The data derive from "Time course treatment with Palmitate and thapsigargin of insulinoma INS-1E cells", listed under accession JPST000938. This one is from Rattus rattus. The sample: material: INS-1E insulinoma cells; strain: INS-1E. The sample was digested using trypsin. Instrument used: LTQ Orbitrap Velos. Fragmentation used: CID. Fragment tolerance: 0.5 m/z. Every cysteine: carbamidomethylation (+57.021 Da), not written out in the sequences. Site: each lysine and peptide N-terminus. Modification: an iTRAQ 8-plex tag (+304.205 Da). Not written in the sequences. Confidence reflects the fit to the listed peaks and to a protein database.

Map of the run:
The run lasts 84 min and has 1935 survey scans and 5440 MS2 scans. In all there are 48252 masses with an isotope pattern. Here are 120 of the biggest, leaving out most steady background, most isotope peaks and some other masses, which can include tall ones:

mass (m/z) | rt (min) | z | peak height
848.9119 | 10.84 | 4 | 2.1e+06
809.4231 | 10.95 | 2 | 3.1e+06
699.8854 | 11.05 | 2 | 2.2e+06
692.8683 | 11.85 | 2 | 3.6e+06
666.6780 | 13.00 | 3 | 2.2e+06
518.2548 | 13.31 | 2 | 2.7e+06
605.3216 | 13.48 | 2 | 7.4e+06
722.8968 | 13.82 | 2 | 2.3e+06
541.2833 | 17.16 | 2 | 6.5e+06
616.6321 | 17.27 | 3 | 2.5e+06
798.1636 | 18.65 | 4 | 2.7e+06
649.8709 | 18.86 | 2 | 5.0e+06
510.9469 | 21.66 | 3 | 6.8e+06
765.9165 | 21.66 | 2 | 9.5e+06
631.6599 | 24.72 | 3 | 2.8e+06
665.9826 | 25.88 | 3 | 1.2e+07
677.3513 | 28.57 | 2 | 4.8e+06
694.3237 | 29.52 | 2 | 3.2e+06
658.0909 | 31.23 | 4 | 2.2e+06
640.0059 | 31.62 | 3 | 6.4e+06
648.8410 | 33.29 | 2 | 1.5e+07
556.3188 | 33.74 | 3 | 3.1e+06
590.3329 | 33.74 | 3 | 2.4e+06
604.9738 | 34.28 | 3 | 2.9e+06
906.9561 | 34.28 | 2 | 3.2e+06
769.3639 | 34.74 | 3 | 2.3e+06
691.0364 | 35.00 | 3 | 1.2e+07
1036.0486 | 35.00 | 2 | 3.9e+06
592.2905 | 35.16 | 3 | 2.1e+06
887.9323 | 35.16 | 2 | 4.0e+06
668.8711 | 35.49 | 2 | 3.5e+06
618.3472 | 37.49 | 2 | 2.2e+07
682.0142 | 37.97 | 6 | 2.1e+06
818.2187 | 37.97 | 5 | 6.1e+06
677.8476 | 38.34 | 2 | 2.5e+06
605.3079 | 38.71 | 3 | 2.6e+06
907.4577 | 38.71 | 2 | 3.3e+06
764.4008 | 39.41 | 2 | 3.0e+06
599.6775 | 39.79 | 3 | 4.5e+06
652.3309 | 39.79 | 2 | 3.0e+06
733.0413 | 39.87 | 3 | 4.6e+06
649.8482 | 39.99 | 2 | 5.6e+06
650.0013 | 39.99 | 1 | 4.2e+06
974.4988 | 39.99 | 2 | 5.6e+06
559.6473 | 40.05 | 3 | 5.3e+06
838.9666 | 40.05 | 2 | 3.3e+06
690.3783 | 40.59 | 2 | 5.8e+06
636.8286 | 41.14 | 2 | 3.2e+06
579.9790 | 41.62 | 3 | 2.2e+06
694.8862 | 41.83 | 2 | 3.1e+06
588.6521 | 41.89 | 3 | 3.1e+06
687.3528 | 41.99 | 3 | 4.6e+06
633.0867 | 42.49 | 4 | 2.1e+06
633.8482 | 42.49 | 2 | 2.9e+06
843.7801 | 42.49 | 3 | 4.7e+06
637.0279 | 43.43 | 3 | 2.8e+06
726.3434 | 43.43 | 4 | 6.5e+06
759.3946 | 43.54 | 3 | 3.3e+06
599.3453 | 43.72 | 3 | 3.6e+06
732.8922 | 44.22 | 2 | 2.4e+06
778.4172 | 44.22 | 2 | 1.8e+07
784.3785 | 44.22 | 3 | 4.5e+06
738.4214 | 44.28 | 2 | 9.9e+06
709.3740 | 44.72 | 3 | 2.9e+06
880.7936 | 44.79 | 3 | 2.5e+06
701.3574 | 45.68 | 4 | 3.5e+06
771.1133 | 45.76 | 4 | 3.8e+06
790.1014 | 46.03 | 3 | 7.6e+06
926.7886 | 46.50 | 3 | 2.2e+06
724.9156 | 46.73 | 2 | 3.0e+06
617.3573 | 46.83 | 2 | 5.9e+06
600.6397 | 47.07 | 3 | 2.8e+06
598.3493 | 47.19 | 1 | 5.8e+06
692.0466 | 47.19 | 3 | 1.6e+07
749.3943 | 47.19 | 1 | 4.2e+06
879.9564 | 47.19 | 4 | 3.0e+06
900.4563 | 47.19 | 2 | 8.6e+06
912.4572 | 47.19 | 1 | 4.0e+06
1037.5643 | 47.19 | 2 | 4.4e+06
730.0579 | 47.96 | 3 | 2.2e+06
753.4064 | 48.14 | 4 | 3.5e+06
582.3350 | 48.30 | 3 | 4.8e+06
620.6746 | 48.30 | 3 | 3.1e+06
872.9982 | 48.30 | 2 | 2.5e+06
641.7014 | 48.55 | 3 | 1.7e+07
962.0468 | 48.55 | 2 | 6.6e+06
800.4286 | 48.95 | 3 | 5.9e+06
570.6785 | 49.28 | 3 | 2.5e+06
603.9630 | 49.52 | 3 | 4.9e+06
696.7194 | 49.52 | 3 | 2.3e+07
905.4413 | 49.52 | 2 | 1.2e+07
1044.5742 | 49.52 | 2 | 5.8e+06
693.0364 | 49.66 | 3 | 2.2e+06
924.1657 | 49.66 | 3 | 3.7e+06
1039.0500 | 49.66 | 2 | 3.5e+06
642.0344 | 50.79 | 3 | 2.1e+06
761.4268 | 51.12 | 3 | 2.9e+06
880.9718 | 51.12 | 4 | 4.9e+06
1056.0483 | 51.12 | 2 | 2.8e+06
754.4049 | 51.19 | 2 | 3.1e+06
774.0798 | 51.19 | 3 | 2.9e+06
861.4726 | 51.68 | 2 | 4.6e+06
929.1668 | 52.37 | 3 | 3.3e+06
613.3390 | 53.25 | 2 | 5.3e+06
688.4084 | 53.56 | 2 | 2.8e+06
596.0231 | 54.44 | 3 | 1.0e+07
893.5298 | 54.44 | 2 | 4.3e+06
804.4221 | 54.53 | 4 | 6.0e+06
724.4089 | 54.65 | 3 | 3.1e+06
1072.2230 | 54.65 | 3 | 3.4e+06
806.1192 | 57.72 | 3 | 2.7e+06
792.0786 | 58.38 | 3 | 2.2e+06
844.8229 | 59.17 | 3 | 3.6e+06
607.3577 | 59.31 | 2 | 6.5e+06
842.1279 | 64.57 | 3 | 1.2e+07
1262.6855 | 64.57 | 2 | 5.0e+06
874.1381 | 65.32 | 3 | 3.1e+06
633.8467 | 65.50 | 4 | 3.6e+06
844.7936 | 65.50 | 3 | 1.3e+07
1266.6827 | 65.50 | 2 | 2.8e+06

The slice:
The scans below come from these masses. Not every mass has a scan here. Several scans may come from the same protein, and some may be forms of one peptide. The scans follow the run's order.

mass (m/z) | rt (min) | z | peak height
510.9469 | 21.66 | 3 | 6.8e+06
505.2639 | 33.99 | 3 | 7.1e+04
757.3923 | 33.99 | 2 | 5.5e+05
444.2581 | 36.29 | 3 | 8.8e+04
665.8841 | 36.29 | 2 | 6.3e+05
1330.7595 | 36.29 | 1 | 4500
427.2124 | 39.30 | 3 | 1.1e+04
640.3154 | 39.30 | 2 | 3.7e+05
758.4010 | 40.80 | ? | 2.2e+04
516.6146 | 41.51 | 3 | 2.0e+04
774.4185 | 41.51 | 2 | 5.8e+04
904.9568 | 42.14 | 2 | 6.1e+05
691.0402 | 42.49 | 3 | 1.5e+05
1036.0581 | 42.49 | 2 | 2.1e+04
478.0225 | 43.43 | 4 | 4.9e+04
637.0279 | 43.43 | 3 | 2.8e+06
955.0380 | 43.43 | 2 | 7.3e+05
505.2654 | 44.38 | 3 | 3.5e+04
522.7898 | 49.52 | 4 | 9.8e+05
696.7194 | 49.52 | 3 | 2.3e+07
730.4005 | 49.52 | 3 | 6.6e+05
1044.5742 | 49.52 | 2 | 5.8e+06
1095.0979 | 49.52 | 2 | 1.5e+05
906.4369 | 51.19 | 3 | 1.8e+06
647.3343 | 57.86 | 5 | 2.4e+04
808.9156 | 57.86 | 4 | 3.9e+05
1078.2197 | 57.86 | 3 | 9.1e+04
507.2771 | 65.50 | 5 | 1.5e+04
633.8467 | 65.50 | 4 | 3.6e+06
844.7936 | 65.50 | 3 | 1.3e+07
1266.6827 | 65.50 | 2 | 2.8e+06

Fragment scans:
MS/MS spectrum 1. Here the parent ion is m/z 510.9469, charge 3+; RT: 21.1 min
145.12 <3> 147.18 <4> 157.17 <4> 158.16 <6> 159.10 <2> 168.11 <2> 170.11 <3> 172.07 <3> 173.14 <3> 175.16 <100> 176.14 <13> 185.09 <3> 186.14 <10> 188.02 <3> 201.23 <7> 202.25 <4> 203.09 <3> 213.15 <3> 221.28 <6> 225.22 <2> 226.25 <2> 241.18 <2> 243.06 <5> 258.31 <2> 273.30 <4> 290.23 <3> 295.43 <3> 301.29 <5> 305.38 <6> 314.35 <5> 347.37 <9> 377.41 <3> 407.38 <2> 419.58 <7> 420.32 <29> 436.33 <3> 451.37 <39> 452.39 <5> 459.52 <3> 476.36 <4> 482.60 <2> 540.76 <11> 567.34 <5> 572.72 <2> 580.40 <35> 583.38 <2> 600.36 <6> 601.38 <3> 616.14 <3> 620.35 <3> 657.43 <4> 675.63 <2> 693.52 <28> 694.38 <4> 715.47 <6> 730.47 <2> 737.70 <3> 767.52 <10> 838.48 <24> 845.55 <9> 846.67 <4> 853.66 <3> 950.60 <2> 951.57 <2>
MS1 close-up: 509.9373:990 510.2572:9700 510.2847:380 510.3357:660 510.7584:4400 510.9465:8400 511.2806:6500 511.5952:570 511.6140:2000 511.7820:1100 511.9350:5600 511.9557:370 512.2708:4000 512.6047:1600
Candidates:
1. M(ox)QLEEEK (0.75)
2. none of these (0.25)
Peak assignments: y1 = 451.37, y4 = 838.48, b3 = 693.52, b3^2 = 347.37, b6^2 or y6^2 = 540.76, y2 or b2 = 580.40, b3 isotope = 694.38

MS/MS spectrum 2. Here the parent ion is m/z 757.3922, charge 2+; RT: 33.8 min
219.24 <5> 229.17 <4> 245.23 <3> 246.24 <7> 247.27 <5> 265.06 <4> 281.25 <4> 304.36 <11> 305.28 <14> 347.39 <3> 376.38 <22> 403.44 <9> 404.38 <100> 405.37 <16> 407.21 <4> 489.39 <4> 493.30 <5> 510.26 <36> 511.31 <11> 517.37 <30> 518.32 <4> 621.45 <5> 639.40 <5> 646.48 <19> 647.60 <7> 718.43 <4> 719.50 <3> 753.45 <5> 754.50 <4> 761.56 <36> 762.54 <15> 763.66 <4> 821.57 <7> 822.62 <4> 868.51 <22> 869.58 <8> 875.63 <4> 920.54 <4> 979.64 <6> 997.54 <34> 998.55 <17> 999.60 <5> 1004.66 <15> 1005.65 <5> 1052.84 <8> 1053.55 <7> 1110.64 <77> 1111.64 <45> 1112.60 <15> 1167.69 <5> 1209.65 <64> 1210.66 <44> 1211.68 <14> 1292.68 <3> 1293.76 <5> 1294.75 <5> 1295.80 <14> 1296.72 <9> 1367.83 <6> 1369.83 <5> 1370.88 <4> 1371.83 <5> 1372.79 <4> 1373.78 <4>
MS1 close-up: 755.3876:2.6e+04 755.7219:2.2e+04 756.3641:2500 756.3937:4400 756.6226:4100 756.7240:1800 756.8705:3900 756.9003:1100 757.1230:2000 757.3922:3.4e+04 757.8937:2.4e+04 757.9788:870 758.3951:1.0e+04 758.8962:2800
Candidates:
1. VIEDNEYTAR (0.99)
Peak assignments: y2 = 246.24, y3 = 347.39, y4 = 510.26, y5 = 639.40, y6 = 753.45, y7 = 868.51, y8 = 997.54, y9 = 1110.64, b1 = 404.38, b2 = 517.37, b3 = 646.48, b4 = 761.56, b5 = 875.63, b6 = 1004.66, b7 = 1167.69, y2-NH3 = 229.17, y4-NH3 = 493.30, y5-H2O = 621.45, y8-H2O = 979.64, a1 = 376.38, a2 = 489.39, b1 isotope = 405.37, y4 isotope = 511.31, b2 isotope = 518.32, b3 isotope = 647.60, b4 isotope = 762.54, y7 isotope = 869.58, y8 isotope = 998.55, b6 isotope = 1005.65, y9 isotope = 1111.64

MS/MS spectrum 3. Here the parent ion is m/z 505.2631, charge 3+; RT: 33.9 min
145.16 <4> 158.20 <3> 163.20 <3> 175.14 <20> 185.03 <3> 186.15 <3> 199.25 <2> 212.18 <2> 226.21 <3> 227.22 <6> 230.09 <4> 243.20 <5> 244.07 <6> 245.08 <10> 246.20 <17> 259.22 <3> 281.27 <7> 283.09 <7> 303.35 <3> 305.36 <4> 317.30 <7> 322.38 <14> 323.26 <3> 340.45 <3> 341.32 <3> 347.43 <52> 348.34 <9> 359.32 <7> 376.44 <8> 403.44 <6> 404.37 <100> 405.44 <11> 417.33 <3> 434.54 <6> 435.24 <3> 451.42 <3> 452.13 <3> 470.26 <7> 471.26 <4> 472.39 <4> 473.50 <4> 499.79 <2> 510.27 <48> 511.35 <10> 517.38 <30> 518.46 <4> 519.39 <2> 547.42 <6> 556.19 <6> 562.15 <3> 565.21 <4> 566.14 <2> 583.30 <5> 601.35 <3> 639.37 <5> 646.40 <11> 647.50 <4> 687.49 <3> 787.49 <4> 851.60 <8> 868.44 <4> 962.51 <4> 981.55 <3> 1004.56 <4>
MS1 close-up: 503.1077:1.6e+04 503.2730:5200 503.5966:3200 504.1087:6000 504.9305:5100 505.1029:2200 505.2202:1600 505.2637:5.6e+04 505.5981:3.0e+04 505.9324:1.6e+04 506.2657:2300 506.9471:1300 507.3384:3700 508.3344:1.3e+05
The same neutral mass as scan 2, in a different charge state and at about the same time. Shared peaks include that scan's b2, b3, b6, y2, y3, y4, y5 and y7.
Candidates:
1. VIEDNEYTAR (0.99)
Peak assignments: y1 = 175.14, y2 = 246.20, y3 = 347.43, y4 = 510.27, y5 = 639.37, y7 = 868.44, b1 = 404.37, b2 = 517.38, b3 = 646.40, b6 = 1004.56, b1 isotope = 405.44, y4 isotope = 511.35, b2 isotope = 518.46, b3 isotope = 647.50

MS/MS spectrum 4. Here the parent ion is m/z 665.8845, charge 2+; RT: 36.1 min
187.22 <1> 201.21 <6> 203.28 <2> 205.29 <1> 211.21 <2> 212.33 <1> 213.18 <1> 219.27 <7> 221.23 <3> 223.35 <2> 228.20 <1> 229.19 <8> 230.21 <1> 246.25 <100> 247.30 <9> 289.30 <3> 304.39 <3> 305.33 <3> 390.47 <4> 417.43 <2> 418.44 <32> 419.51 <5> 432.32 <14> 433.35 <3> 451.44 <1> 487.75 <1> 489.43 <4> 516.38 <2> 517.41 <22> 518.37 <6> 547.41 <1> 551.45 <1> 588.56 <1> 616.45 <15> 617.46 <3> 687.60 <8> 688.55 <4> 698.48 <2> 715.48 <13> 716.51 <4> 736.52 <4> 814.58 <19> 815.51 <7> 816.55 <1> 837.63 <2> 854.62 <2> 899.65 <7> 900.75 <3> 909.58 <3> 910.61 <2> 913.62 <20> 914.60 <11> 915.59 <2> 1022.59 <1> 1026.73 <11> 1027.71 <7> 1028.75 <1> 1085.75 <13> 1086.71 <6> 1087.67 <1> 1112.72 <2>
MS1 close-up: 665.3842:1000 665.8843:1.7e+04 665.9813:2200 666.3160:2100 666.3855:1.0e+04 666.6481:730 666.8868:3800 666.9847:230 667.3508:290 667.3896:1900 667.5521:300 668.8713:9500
Candidates:
1. LVVAPDADAR (0.99)
Peak assignments: y2 = 246.25, y4 = 432.32, y7 = 715.48, y8 = 814.58, y9 = 913.62, b1 = 418.44, b2 = 517.41, b3 = 616.45, b4 = 687.60, b6 = 899.65, b8 = 1085.75, y2-NH3 = 229.19, a1 = 390.47, a2 = 489.43, b1 isotope = 419.51, y4 isotope = 433.35, b2 isotope = 518.37, b3 isotope = 617.46, b4 isotope = 688.55, y7 isotope = 716.51, y8 isotope = 815.51, b6 isotope = 900.75, y9 isotope = 914.60, b8 isotope = 1086.71

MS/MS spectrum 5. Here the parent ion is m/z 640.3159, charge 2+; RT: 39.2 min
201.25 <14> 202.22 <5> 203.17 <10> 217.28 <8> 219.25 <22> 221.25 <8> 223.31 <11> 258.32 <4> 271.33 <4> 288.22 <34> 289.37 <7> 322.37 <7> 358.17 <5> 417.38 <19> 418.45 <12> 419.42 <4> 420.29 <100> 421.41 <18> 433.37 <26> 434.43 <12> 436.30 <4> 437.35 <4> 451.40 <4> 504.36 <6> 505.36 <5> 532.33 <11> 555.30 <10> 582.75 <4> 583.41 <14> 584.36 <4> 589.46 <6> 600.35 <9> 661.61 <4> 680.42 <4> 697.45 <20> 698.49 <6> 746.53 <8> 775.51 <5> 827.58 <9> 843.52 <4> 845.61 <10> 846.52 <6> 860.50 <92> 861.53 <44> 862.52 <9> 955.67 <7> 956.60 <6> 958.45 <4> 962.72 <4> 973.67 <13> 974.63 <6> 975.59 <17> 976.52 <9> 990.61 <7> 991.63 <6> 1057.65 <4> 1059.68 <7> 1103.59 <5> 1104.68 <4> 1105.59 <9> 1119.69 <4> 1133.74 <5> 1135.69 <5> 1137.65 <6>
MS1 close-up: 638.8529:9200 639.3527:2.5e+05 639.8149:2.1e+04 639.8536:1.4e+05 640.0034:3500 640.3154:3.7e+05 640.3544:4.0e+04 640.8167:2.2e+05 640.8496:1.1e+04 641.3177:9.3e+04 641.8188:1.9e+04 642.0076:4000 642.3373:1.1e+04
Candidates:
1. DYPFYDR (0.98)
Peak assignments: y4 = 600.35, y5 = 697.45, y6 = 860.50, b1 = 420.29, b2 = 583.41, b4 = 827.58, b5 = 990.61, b6 = 1105.59, y3-NH3 = 436.30, y6-NH3 = 843.52, a2 = 555.30, b1 isotope = 421.41, b2 isotope = 584.36, y5 isotope = 698.49, y6 isotope = 861.53

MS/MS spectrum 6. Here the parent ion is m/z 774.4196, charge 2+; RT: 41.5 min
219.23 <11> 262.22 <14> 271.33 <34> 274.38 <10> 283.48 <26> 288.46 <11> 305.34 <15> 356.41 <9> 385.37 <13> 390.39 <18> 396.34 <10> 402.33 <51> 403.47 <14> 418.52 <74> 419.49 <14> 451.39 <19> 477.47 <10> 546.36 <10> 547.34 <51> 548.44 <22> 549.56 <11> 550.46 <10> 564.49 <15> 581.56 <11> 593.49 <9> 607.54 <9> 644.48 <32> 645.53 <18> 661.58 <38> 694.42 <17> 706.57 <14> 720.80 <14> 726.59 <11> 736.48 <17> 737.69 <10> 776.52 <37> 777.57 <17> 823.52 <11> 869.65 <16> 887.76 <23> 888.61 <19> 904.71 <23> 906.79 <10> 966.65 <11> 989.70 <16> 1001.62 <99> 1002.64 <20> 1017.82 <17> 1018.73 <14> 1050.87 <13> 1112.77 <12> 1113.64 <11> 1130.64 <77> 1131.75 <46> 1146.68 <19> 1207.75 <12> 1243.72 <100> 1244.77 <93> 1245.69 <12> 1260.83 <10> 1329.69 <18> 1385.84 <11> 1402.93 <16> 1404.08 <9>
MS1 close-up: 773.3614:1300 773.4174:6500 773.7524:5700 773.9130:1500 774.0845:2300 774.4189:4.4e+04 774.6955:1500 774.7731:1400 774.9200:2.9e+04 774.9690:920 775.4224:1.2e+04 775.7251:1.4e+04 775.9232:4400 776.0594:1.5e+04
Candidates:
1. LENDQIENLR (0.99)
Peak assignments: y3 = 402.33, y5 = 644.48, y8 = 1001.62, y9 = 1130.64, b1 = 418.52, b2 = 547.34, b3 = 661.58, b4 = 776.52, b5 = 904.71, b7 = 1146.68, b8 = 1260.83, y3-NH3 = 385.37, b8-NH3 = 1243.72, a1 = 390.39, a6 = 989.70, y3 isotope = 403.47, b1 isotope = 419.49, b2 isotope = 548.44, y5 isotope = 645.53, b4 isotope = 777.57, y8 isotope = 1002.64, y9 isotope = 1131.75, b8-NH3 isotope = 1244.77

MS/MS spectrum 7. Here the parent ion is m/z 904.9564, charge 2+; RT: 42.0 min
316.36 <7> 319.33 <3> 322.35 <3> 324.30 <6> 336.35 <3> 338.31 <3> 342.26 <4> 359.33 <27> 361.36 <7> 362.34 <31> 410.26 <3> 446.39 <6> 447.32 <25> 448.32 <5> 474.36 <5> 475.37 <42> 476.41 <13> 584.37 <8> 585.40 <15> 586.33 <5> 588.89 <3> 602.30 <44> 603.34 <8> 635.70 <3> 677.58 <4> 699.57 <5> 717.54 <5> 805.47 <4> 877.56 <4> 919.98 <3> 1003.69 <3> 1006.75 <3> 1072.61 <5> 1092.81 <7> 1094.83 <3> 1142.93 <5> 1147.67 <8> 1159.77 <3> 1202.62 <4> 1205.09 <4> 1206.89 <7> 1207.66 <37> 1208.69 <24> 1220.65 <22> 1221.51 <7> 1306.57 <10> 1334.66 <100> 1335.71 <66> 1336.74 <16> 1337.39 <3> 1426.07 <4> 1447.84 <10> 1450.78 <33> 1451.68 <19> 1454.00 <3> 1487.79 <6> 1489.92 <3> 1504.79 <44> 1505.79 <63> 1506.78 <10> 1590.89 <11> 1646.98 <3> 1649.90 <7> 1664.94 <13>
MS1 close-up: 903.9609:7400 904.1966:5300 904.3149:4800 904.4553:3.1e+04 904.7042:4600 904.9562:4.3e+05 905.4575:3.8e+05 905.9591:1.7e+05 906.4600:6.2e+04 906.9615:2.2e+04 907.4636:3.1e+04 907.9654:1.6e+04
Candidates: not identified

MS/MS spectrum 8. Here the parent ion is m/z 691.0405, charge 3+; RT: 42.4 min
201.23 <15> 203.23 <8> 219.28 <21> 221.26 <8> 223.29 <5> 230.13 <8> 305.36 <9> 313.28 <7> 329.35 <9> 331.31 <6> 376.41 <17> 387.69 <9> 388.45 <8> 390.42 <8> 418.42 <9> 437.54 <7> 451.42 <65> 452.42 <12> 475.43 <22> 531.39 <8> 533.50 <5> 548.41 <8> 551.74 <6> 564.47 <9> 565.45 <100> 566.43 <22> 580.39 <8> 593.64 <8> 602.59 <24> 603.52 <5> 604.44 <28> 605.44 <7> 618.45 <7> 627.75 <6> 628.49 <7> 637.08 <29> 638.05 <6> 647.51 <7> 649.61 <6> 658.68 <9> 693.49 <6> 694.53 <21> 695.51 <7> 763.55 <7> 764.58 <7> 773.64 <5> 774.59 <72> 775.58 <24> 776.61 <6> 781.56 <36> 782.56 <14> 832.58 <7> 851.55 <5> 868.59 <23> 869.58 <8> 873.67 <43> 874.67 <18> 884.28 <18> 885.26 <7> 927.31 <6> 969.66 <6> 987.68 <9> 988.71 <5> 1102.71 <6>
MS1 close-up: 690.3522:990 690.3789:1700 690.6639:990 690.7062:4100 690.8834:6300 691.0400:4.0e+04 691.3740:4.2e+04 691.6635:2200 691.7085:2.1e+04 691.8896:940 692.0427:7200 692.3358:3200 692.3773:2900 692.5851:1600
Candidates:
1. AVEAVVNDTSSENK (0.99)
Peak assignments: y1 = 451.42, y2 = 565.45, y3 = 694.53, y4 = 781.56, y5 = 868.59, y9^2 = 649.61, b1 = 376.41, b2 = 475.43, b3 = 604.44, b5 = 774.59, b6 = 873.67, b7 = 987.68, b8 = 1102.71, b9^2 = 602.59, y2-NH3 = 548.41, y4-H2O = 763.55, y5-NH3 = 851.55, b10-H2O^2 = 637.08, a4 = 647.51, y1 isotope = 452.42, y2 isotope = 566.43, b3 isotope = 605.44, y3 isotope = 695.51, b5 isotope = 775.58, y4 isotope = 782.56, y5 isotope = 869.58, b6 isotope = 874.67, b7 isotope = 988.71

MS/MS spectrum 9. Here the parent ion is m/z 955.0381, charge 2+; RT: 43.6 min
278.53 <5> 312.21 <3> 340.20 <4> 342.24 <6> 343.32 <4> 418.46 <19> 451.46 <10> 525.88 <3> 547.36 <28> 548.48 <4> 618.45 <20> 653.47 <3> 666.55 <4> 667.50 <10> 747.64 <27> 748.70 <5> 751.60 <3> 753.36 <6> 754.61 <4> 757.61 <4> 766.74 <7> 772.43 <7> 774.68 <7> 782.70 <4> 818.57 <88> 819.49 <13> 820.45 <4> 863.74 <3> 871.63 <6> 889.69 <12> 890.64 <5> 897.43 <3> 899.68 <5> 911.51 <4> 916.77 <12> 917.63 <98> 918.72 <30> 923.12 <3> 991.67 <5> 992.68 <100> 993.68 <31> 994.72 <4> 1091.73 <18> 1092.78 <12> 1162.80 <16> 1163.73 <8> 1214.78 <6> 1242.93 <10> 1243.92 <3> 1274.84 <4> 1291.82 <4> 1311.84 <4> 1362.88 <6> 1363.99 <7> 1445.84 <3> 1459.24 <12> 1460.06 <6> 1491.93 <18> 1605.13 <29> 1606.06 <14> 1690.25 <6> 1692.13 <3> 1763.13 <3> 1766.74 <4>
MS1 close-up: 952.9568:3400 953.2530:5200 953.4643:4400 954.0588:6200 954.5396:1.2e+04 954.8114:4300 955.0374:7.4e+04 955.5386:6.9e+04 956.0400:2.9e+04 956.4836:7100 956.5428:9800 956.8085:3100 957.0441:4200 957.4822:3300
Candidates:
1. LEAEAVPEVSEK (0.99)
Peak assignments: y1 = 451.46, y3 = 667.50, y4 = 766.74, y6 = 992.68, y7 = 1091.73, y8 = 1162.80, y9 = 1291.82, y10 = 1362.88, y11 = 1491.93, b1 = 418.46, b2 = 547.36, b3 = 618.45, b4 = 747.64, b5 = 818.57, b6 = 917.63, b9 = 1242.93, y9-NH3 = 1274.84, b6-H2O = 899.68, b10-H2O = 1311.84, a6 = 889.69, a9 = 1214.78, b2 isotope = 548.48, b4 isotope = 748.70, b5 isotope = 819.49, b6 isotope = 918.72, y6 isotope = 993.68, y7 isotope = 1092.78, y8 isotope = 1163.73, b9 isotope = 1243.92, y10 isotope = 1363.99

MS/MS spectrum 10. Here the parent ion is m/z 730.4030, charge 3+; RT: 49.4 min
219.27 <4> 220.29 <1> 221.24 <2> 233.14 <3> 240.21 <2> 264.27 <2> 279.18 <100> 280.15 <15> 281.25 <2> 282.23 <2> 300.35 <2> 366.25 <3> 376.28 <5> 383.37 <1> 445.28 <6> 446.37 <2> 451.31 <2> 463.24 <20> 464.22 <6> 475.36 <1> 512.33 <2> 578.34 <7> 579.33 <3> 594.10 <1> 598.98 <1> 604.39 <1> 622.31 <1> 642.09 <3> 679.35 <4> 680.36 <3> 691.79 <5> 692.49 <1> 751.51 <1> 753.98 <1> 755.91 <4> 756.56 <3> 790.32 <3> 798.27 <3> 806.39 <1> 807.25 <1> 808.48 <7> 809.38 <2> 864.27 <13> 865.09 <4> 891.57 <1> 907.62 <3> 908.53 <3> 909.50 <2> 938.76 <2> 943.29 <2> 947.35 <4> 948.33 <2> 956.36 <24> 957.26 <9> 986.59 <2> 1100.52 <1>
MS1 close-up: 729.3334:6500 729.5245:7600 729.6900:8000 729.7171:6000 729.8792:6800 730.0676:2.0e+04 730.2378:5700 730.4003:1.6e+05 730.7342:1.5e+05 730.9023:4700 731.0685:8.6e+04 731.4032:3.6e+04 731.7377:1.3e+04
Candidates:
1. AVEFKVVETDPSPY (0.99)
Peak assignments: y2 = 279.18, y3 = 366.25, y4 = 463.24, y5 = 578.34, y6 = 679.35, y7 = 808.48, b1 = 376.28, b4 = 751.51, b6^2 = 642.09, b8^2 = 755.91, b10^2 = 864.27, b12^2 = 956.36, y4 isotope = 464.22, y5 isotope = 579.33, y7 isotope = 809.38

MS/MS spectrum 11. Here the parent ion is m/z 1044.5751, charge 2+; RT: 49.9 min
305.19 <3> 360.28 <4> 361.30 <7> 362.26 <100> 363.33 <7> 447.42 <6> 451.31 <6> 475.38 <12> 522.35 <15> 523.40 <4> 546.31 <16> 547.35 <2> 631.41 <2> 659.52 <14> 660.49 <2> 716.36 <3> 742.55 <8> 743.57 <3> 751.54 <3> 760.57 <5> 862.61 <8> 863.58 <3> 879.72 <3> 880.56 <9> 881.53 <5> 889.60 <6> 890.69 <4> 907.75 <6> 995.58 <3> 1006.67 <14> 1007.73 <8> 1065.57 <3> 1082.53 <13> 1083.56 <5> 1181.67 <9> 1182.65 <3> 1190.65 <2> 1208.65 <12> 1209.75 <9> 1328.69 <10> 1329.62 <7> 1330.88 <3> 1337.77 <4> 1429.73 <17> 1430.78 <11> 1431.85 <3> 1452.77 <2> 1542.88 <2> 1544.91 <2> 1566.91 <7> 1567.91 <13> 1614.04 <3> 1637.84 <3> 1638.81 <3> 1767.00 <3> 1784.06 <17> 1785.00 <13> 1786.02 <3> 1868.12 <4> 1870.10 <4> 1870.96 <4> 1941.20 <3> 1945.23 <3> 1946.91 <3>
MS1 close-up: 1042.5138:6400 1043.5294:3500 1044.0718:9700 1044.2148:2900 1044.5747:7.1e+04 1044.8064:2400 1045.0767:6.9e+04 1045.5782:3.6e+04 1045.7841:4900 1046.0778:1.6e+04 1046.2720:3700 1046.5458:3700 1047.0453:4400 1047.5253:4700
Candidates:
1. GLAITFVSDENDAK (0.99)
Peak assignments: y1 = 451.31, y2 = 522.35, y4 = 751.54, y5 = 880.56, y6 = 995.58, y7 = 1082.53, y8 = 1181.67, y9 = 1328.69, y10 = 1429.73, y11 = 1542.88, b1 = 362.26, b2 = 475.38, b3 = 546.31, b4 = 659.52, b5 = 760.57, b7 = 1006.67, b9 = 1208.65, b10 = 1337.77, b12 = 1566.91, b13 = 1637.84, y5-H2O = 862.61, y7-NH3 = 1065.57, b5-H2O = 742.55, b6-H2O = 889.60, b9-H2O = 1190.65, a2 = 447.42, a4 = 631.41, a6 = 879.72, b1 isotope = 363.33, y2 isotope = 523.40, b3 isotope = 547.35, b4 isotope = 660.49, b5-H2O isotope = 743.57, y5-H2O isotope = 863.58, y5 isotope = 881.53, b6-H2O isotope = 890.69, b7 isotope = 1007.73, y7 isotope = 1083.56, y8 isotope = 1182.65, b9 isotope = 1209.75, y9 isotope = 1329.62, y10 isotope = 1430.78, b13 isotope = 1638.81

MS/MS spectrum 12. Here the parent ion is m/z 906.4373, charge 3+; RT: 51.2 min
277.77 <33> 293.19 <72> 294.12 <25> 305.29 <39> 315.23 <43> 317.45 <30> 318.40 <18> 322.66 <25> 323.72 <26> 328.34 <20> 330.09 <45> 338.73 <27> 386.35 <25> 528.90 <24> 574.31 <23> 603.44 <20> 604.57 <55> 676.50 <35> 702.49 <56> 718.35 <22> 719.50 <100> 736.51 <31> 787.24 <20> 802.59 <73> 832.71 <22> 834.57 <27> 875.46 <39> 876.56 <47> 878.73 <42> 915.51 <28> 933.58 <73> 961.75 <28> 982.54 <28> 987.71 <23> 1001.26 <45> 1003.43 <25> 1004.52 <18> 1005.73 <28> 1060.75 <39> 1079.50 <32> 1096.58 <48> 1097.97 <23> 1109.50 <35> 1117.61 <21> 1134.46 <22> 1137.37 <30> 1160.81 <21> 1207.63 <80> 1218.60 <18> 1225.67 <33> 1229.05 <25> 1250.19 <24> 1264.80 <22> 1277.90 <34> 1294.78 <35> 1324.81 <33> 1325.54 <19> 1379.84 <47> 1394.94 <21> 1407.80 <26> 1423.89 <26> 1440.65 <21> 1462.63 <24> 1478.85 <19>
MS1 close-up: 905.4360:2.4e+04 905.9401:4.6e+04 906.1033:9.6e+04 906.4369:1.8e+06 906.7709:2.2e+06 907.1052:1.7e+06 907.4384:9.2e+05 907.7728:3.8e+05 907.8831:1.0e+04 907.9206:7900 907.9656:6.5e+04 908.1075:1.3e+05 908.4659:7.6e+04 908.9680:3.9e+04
Candidates:
1. NNADTLYEVVCLESESERER (0.99)
Peak assignments: y5 = 676.50, y5^2 = 338.73, y10 = 1294.78, b3 = 604.57, b4 = 719.50, b6 = 933.58, b7 = 1096.58, b8 = 1225.67, b9 = 1324.81, b10 = 1423.89, b18^2 = 1207.63, y9-NH3 = 1117.61, b4-NH3 = 702.49, b6-H2O = 915.51

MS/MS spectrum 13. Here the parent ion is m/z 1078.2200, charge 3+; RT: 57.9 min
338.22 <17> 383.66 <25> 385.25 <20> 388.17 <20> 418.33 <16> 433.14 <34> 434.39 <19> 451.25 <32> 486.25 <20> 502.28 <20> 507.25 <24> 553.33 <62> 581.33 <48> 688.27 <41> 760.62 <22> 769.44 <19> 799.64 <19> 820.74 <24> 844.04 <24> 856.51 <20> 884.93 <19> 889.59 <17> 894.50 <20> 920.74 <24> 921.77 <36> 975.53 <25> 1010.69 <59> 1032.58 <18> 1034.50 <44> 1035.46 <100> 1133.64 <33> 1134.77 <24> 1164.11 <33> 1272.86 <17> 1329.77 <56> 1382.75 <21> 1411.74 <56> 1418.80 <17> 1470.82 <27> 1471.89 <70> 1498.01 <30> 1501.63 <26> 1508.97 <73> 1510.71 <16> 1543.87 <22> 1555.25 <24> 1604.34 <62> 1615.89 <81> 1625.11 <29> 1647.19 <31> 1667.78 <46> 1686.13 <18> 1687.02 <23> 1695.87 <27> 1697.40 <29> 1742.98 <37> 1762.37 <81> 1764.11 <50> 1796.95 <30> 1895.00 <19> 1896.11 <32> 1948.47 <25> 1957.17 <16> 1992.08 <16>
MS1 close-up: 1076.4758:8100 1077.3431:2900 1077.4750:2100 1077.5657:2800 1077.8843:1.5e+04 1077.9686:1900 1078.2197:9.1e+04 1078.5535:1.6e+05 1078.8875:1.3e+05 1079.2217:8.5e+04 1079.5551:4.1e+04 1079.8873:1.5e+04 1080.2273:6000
Candidates:
1. EFPGLADVTIAEVDCTAERGVCSK (0.90)
Peak assignments: y1 = 451.25, y6 = 1010.69, y10 = 1471.89, y12 = 1686.13, y22^3 = 884.93, b2 = 581.33, b7 = 1034.50, b8 = 1133.64, b11 = 1418.80, b13 = 1647.19, b10-H2O = 1329.77, b23-H2O^2 = 1382.75, a2 = 553.33, b1 or y1-NH3 = 434.39, b8 isotope = 1134.77

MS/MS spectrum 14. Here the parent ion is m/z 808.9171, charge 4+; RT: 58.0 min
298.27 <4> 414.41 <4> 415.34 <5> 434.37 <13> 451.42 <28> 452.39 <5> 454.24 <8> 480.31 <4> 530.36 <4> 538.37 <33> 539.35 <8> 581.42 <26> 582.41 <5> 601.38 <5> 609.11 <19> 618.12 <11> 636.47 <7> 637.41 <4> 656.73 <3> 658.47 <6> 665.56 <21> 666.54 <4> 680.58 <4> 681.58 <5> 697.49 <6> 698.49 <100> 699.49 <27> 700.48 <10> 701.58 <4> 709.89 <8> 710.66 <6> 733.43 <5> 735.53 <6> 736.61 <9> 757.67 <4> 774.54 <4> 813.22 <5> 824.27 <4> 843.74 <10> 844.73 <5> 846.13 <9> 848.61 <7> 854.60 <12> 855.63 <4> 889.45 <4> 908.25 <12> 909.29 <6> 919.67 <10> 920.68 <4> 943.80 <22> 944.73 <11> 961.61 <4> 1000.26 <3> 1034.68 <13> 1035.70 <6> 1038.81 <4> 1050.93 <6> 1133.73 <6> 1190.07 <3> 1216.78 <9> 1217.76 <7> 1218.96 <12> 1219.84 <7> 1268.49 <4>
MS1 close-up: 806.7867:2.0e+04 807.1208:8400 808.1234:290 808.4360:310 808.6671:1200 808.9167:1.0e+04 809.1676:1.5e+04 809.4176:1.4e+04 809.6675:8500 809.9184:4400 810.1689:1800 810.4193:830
The same neutral mass as scan 13, at another charge and at about the same time. Recurring here: that scan's b2, b7, b8 and y1.
Candidates:
1. EFPGLADVTIAEVDCTAERGVCSK (0.99)
Peak assignments: y1 = 451.42, y2 = 538.37, y3 = 698.49, y5 = 854.60, y10^2 = 736.61, y12^2 = 843.74, y13^2 = 908.25, y14^2 = 943.80, y15^2 = 1000.26, b1 = 434.37, b2 = 581.42, b4 = 735.53, b5 = 848.61, b6 = 919.67, b7 = 1034.68, b8 = 1133.73, b9^2 = 618.12, b12^2 = 774.54, b15^2 = 961.61, b20^2 = 1218.96, b9-H2O = 1216.78, y1 isotope = 452.39, y2 isotope = 539.35, b2 isotope = 582.41, y3 isotope = 699.49, y5 isotope = 855.63, b6 isotope = 920.68, b7 isotope = 1035.70, b9-H2O isotope = 1217.76

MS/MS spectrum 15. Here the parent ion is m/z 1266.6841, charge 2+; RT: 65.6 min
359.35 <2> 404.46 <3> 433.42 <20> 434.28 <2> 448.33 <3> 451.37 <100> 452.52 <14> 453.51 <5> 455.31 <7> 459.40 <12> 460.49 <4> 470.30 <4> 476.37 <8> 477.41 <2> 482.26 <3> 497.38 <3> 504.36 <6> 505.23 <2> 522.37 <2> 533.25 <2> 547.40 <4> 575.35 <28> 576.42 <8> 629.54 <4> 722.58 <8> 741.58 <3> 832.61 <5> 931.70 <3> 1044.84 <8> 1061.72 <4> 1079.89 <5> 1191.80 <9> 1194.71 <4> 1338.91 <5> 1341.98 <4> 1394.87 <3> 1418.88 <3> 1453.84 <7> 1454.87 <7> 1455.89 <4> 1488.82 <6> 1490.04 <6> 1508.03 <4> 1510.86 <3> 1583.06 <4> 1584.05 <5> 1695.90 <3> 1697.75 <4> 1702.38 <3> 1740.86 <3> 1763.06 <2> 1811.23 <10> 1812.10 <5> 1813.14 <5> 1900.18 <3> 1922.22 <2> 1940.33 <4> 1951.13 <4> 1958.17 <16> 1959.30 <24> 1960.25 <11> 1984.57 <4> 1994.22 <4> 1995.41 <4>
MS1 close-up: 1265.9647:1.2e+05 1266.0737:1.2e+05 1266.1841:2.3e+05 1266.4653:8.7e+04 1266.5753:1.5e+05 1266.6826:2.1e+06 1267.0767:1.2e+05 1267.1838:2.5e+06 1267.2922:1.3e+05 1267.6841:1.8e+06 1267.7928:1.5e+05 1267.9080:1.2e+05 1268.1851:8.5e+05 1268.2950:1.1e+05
Candidates:
1. QAAPCVLFFDELDSIAK (0.99)
Peak assignments: y1 = 451.37, y2 = 522.37, y4 = 722.58, y7 = 1079.89, y8 = 1194.71, y9 = 1341.98, y10 = 1488.82, y14 = 1958.17, b1 = 433.42, b2 = 504.36, b3 = 575.35, b5 = 832.61, b6 = 931.70, b7 = 1044.84, b8 = 1191.80, b9 = 1338.91, b10 = 1453.84, b11 = 1583.06, b12 = 1695.90, b13 = 1811.23, y7-H2O = 1061.72, y11-H2O = 1584.05, b15-NH3 = 1994.22, a2 = 476.37, a3 = 547.40, b1 isotope = 434.28, y1 isotope = 452.52, b2 isotope = 505.23, b3 isotope = 576.42, b10 isotope = 1454.87, b13 isotope = 1812.10, b15-NH3 isotope = 1995.41

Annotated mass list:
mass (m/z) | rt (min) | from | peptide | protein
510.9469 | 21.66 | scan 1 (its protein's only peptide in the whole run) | M(ox)QLEEEK (uncertain) | Mrtfb, if the peptide is right (rests on one peptide)
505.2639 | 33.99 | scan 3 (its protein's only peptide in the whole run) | VIEDNEYTAR | Lyn (rests on one peptide)
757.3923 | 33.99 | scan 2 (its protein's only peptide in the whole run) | VIEDNEYTAR | Lyn (rests on one peptide)
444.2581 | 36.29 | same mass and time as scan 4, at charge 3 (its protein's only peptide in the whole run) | LVVAPDADAR | Slc30a7 (rests on one peptide)
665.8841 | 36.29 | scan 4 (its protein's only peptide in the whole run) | LVVAPDADAR | Slc30a7 (rests on one peptide)
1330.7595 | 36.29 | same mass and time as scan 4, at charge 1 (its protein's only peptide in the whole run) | LVVAPDADAR | Slc30a7 (rests on one peptide)
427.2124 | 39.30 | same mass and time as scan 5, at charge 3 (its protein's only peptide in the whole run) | DYPFYDR | Rbm15 (rests on one peptide)
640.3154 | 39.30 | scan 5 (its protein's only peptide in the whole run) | DYPFYDR | Rbm15 (rests on one peptide)
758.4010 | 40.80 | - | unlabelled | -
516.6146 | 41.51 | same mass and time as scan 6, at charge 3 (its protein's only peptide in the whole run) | LENDQIENLR | Mars1 (rests on one peptide)
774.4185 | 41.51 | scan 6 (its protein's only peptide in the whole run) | LENDQIENLR | Mars1 (rests on one peptide)
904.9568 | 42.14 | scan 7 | unlabelled | -
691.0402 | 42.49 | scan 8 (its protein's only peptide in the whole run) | AVEAVVNDTSSENK | Heatr5b (rests on one peptide)
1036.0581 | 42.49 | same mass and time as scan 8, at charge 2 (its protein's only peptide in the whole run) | AVEAVVNDTSSENK | Heatr5b (rests on one peptide)
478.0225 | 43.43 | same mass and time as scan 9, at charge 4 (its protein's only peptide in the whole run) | LEAEAVPEVSEK | Glrx3 (rests on one peptide)
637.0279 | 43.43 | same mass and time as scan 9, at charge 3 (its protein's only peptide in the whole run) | LEAEAVPEVSEK | Glrx3 (rests on one peptide)
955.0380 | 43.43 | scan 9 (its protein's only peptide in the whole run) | LEAEAVPEVSEK | Glrx3 (rests on one peptide)
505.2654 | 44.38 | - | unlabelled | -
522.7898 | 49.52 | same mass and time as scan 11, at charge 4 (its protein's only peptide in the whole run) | GLAITFVSDENDAK | Ddx39b (rests on one peptide)
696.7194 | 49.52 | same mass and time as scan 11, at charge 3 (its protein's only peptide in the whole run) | GLAITFVSDENDAK | Ddx39b (rests on one peptide)
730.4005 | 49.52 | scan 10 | AVEFKVVETDPSPY | Vcp
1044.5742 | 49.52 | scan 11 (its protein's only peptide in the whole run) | GLAITFVSDENDAK | Ddx39b (rests on one peptide)
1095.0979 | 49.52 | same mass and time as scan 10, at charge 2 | AVEFKVVETDPSPY | Vcp
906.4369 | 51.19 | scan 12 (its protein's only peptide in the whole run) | NNADTLYEVVCLESESERER | Rabgap1 (rests on one peptide)
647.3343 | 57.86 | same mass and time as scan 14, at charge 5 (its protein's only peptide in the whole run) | EFPGLADVTIAEVDCTAERGVCSK | Txndc5 (rests on one peptide)
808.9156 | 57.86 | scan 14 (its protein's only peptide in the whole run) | EFPGLADVTIAEVDCTAERGVCSK | Txndc5 (rests on one peptide)
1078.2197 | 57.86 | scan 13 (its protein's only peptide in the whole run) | EFPGLADVTIAEVDCTAERGVCSK | Txndc5 (rests on one peptide)
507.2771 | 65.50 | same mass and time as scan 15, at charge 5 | QAAPCVLFFDELDSIAK | Vcp
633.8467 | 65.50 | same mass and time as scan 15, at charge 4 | QAAPCVLFFDELDSIAK | Vcp
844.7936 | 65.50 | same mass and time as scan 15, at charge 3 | QAAPCVLFFDELDSIAK | Vcp
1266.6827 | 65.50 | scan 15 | QAAPCVLFFDELDSIAK | Vcp

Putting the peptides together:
- Scans 10 and 15: 2 peptides of Transitional endoplasmic reticulum ATPase (Vcp, P46462, Rattus norvegicus). These scans cover residues 160-173 and 568-584 of its 806 residues.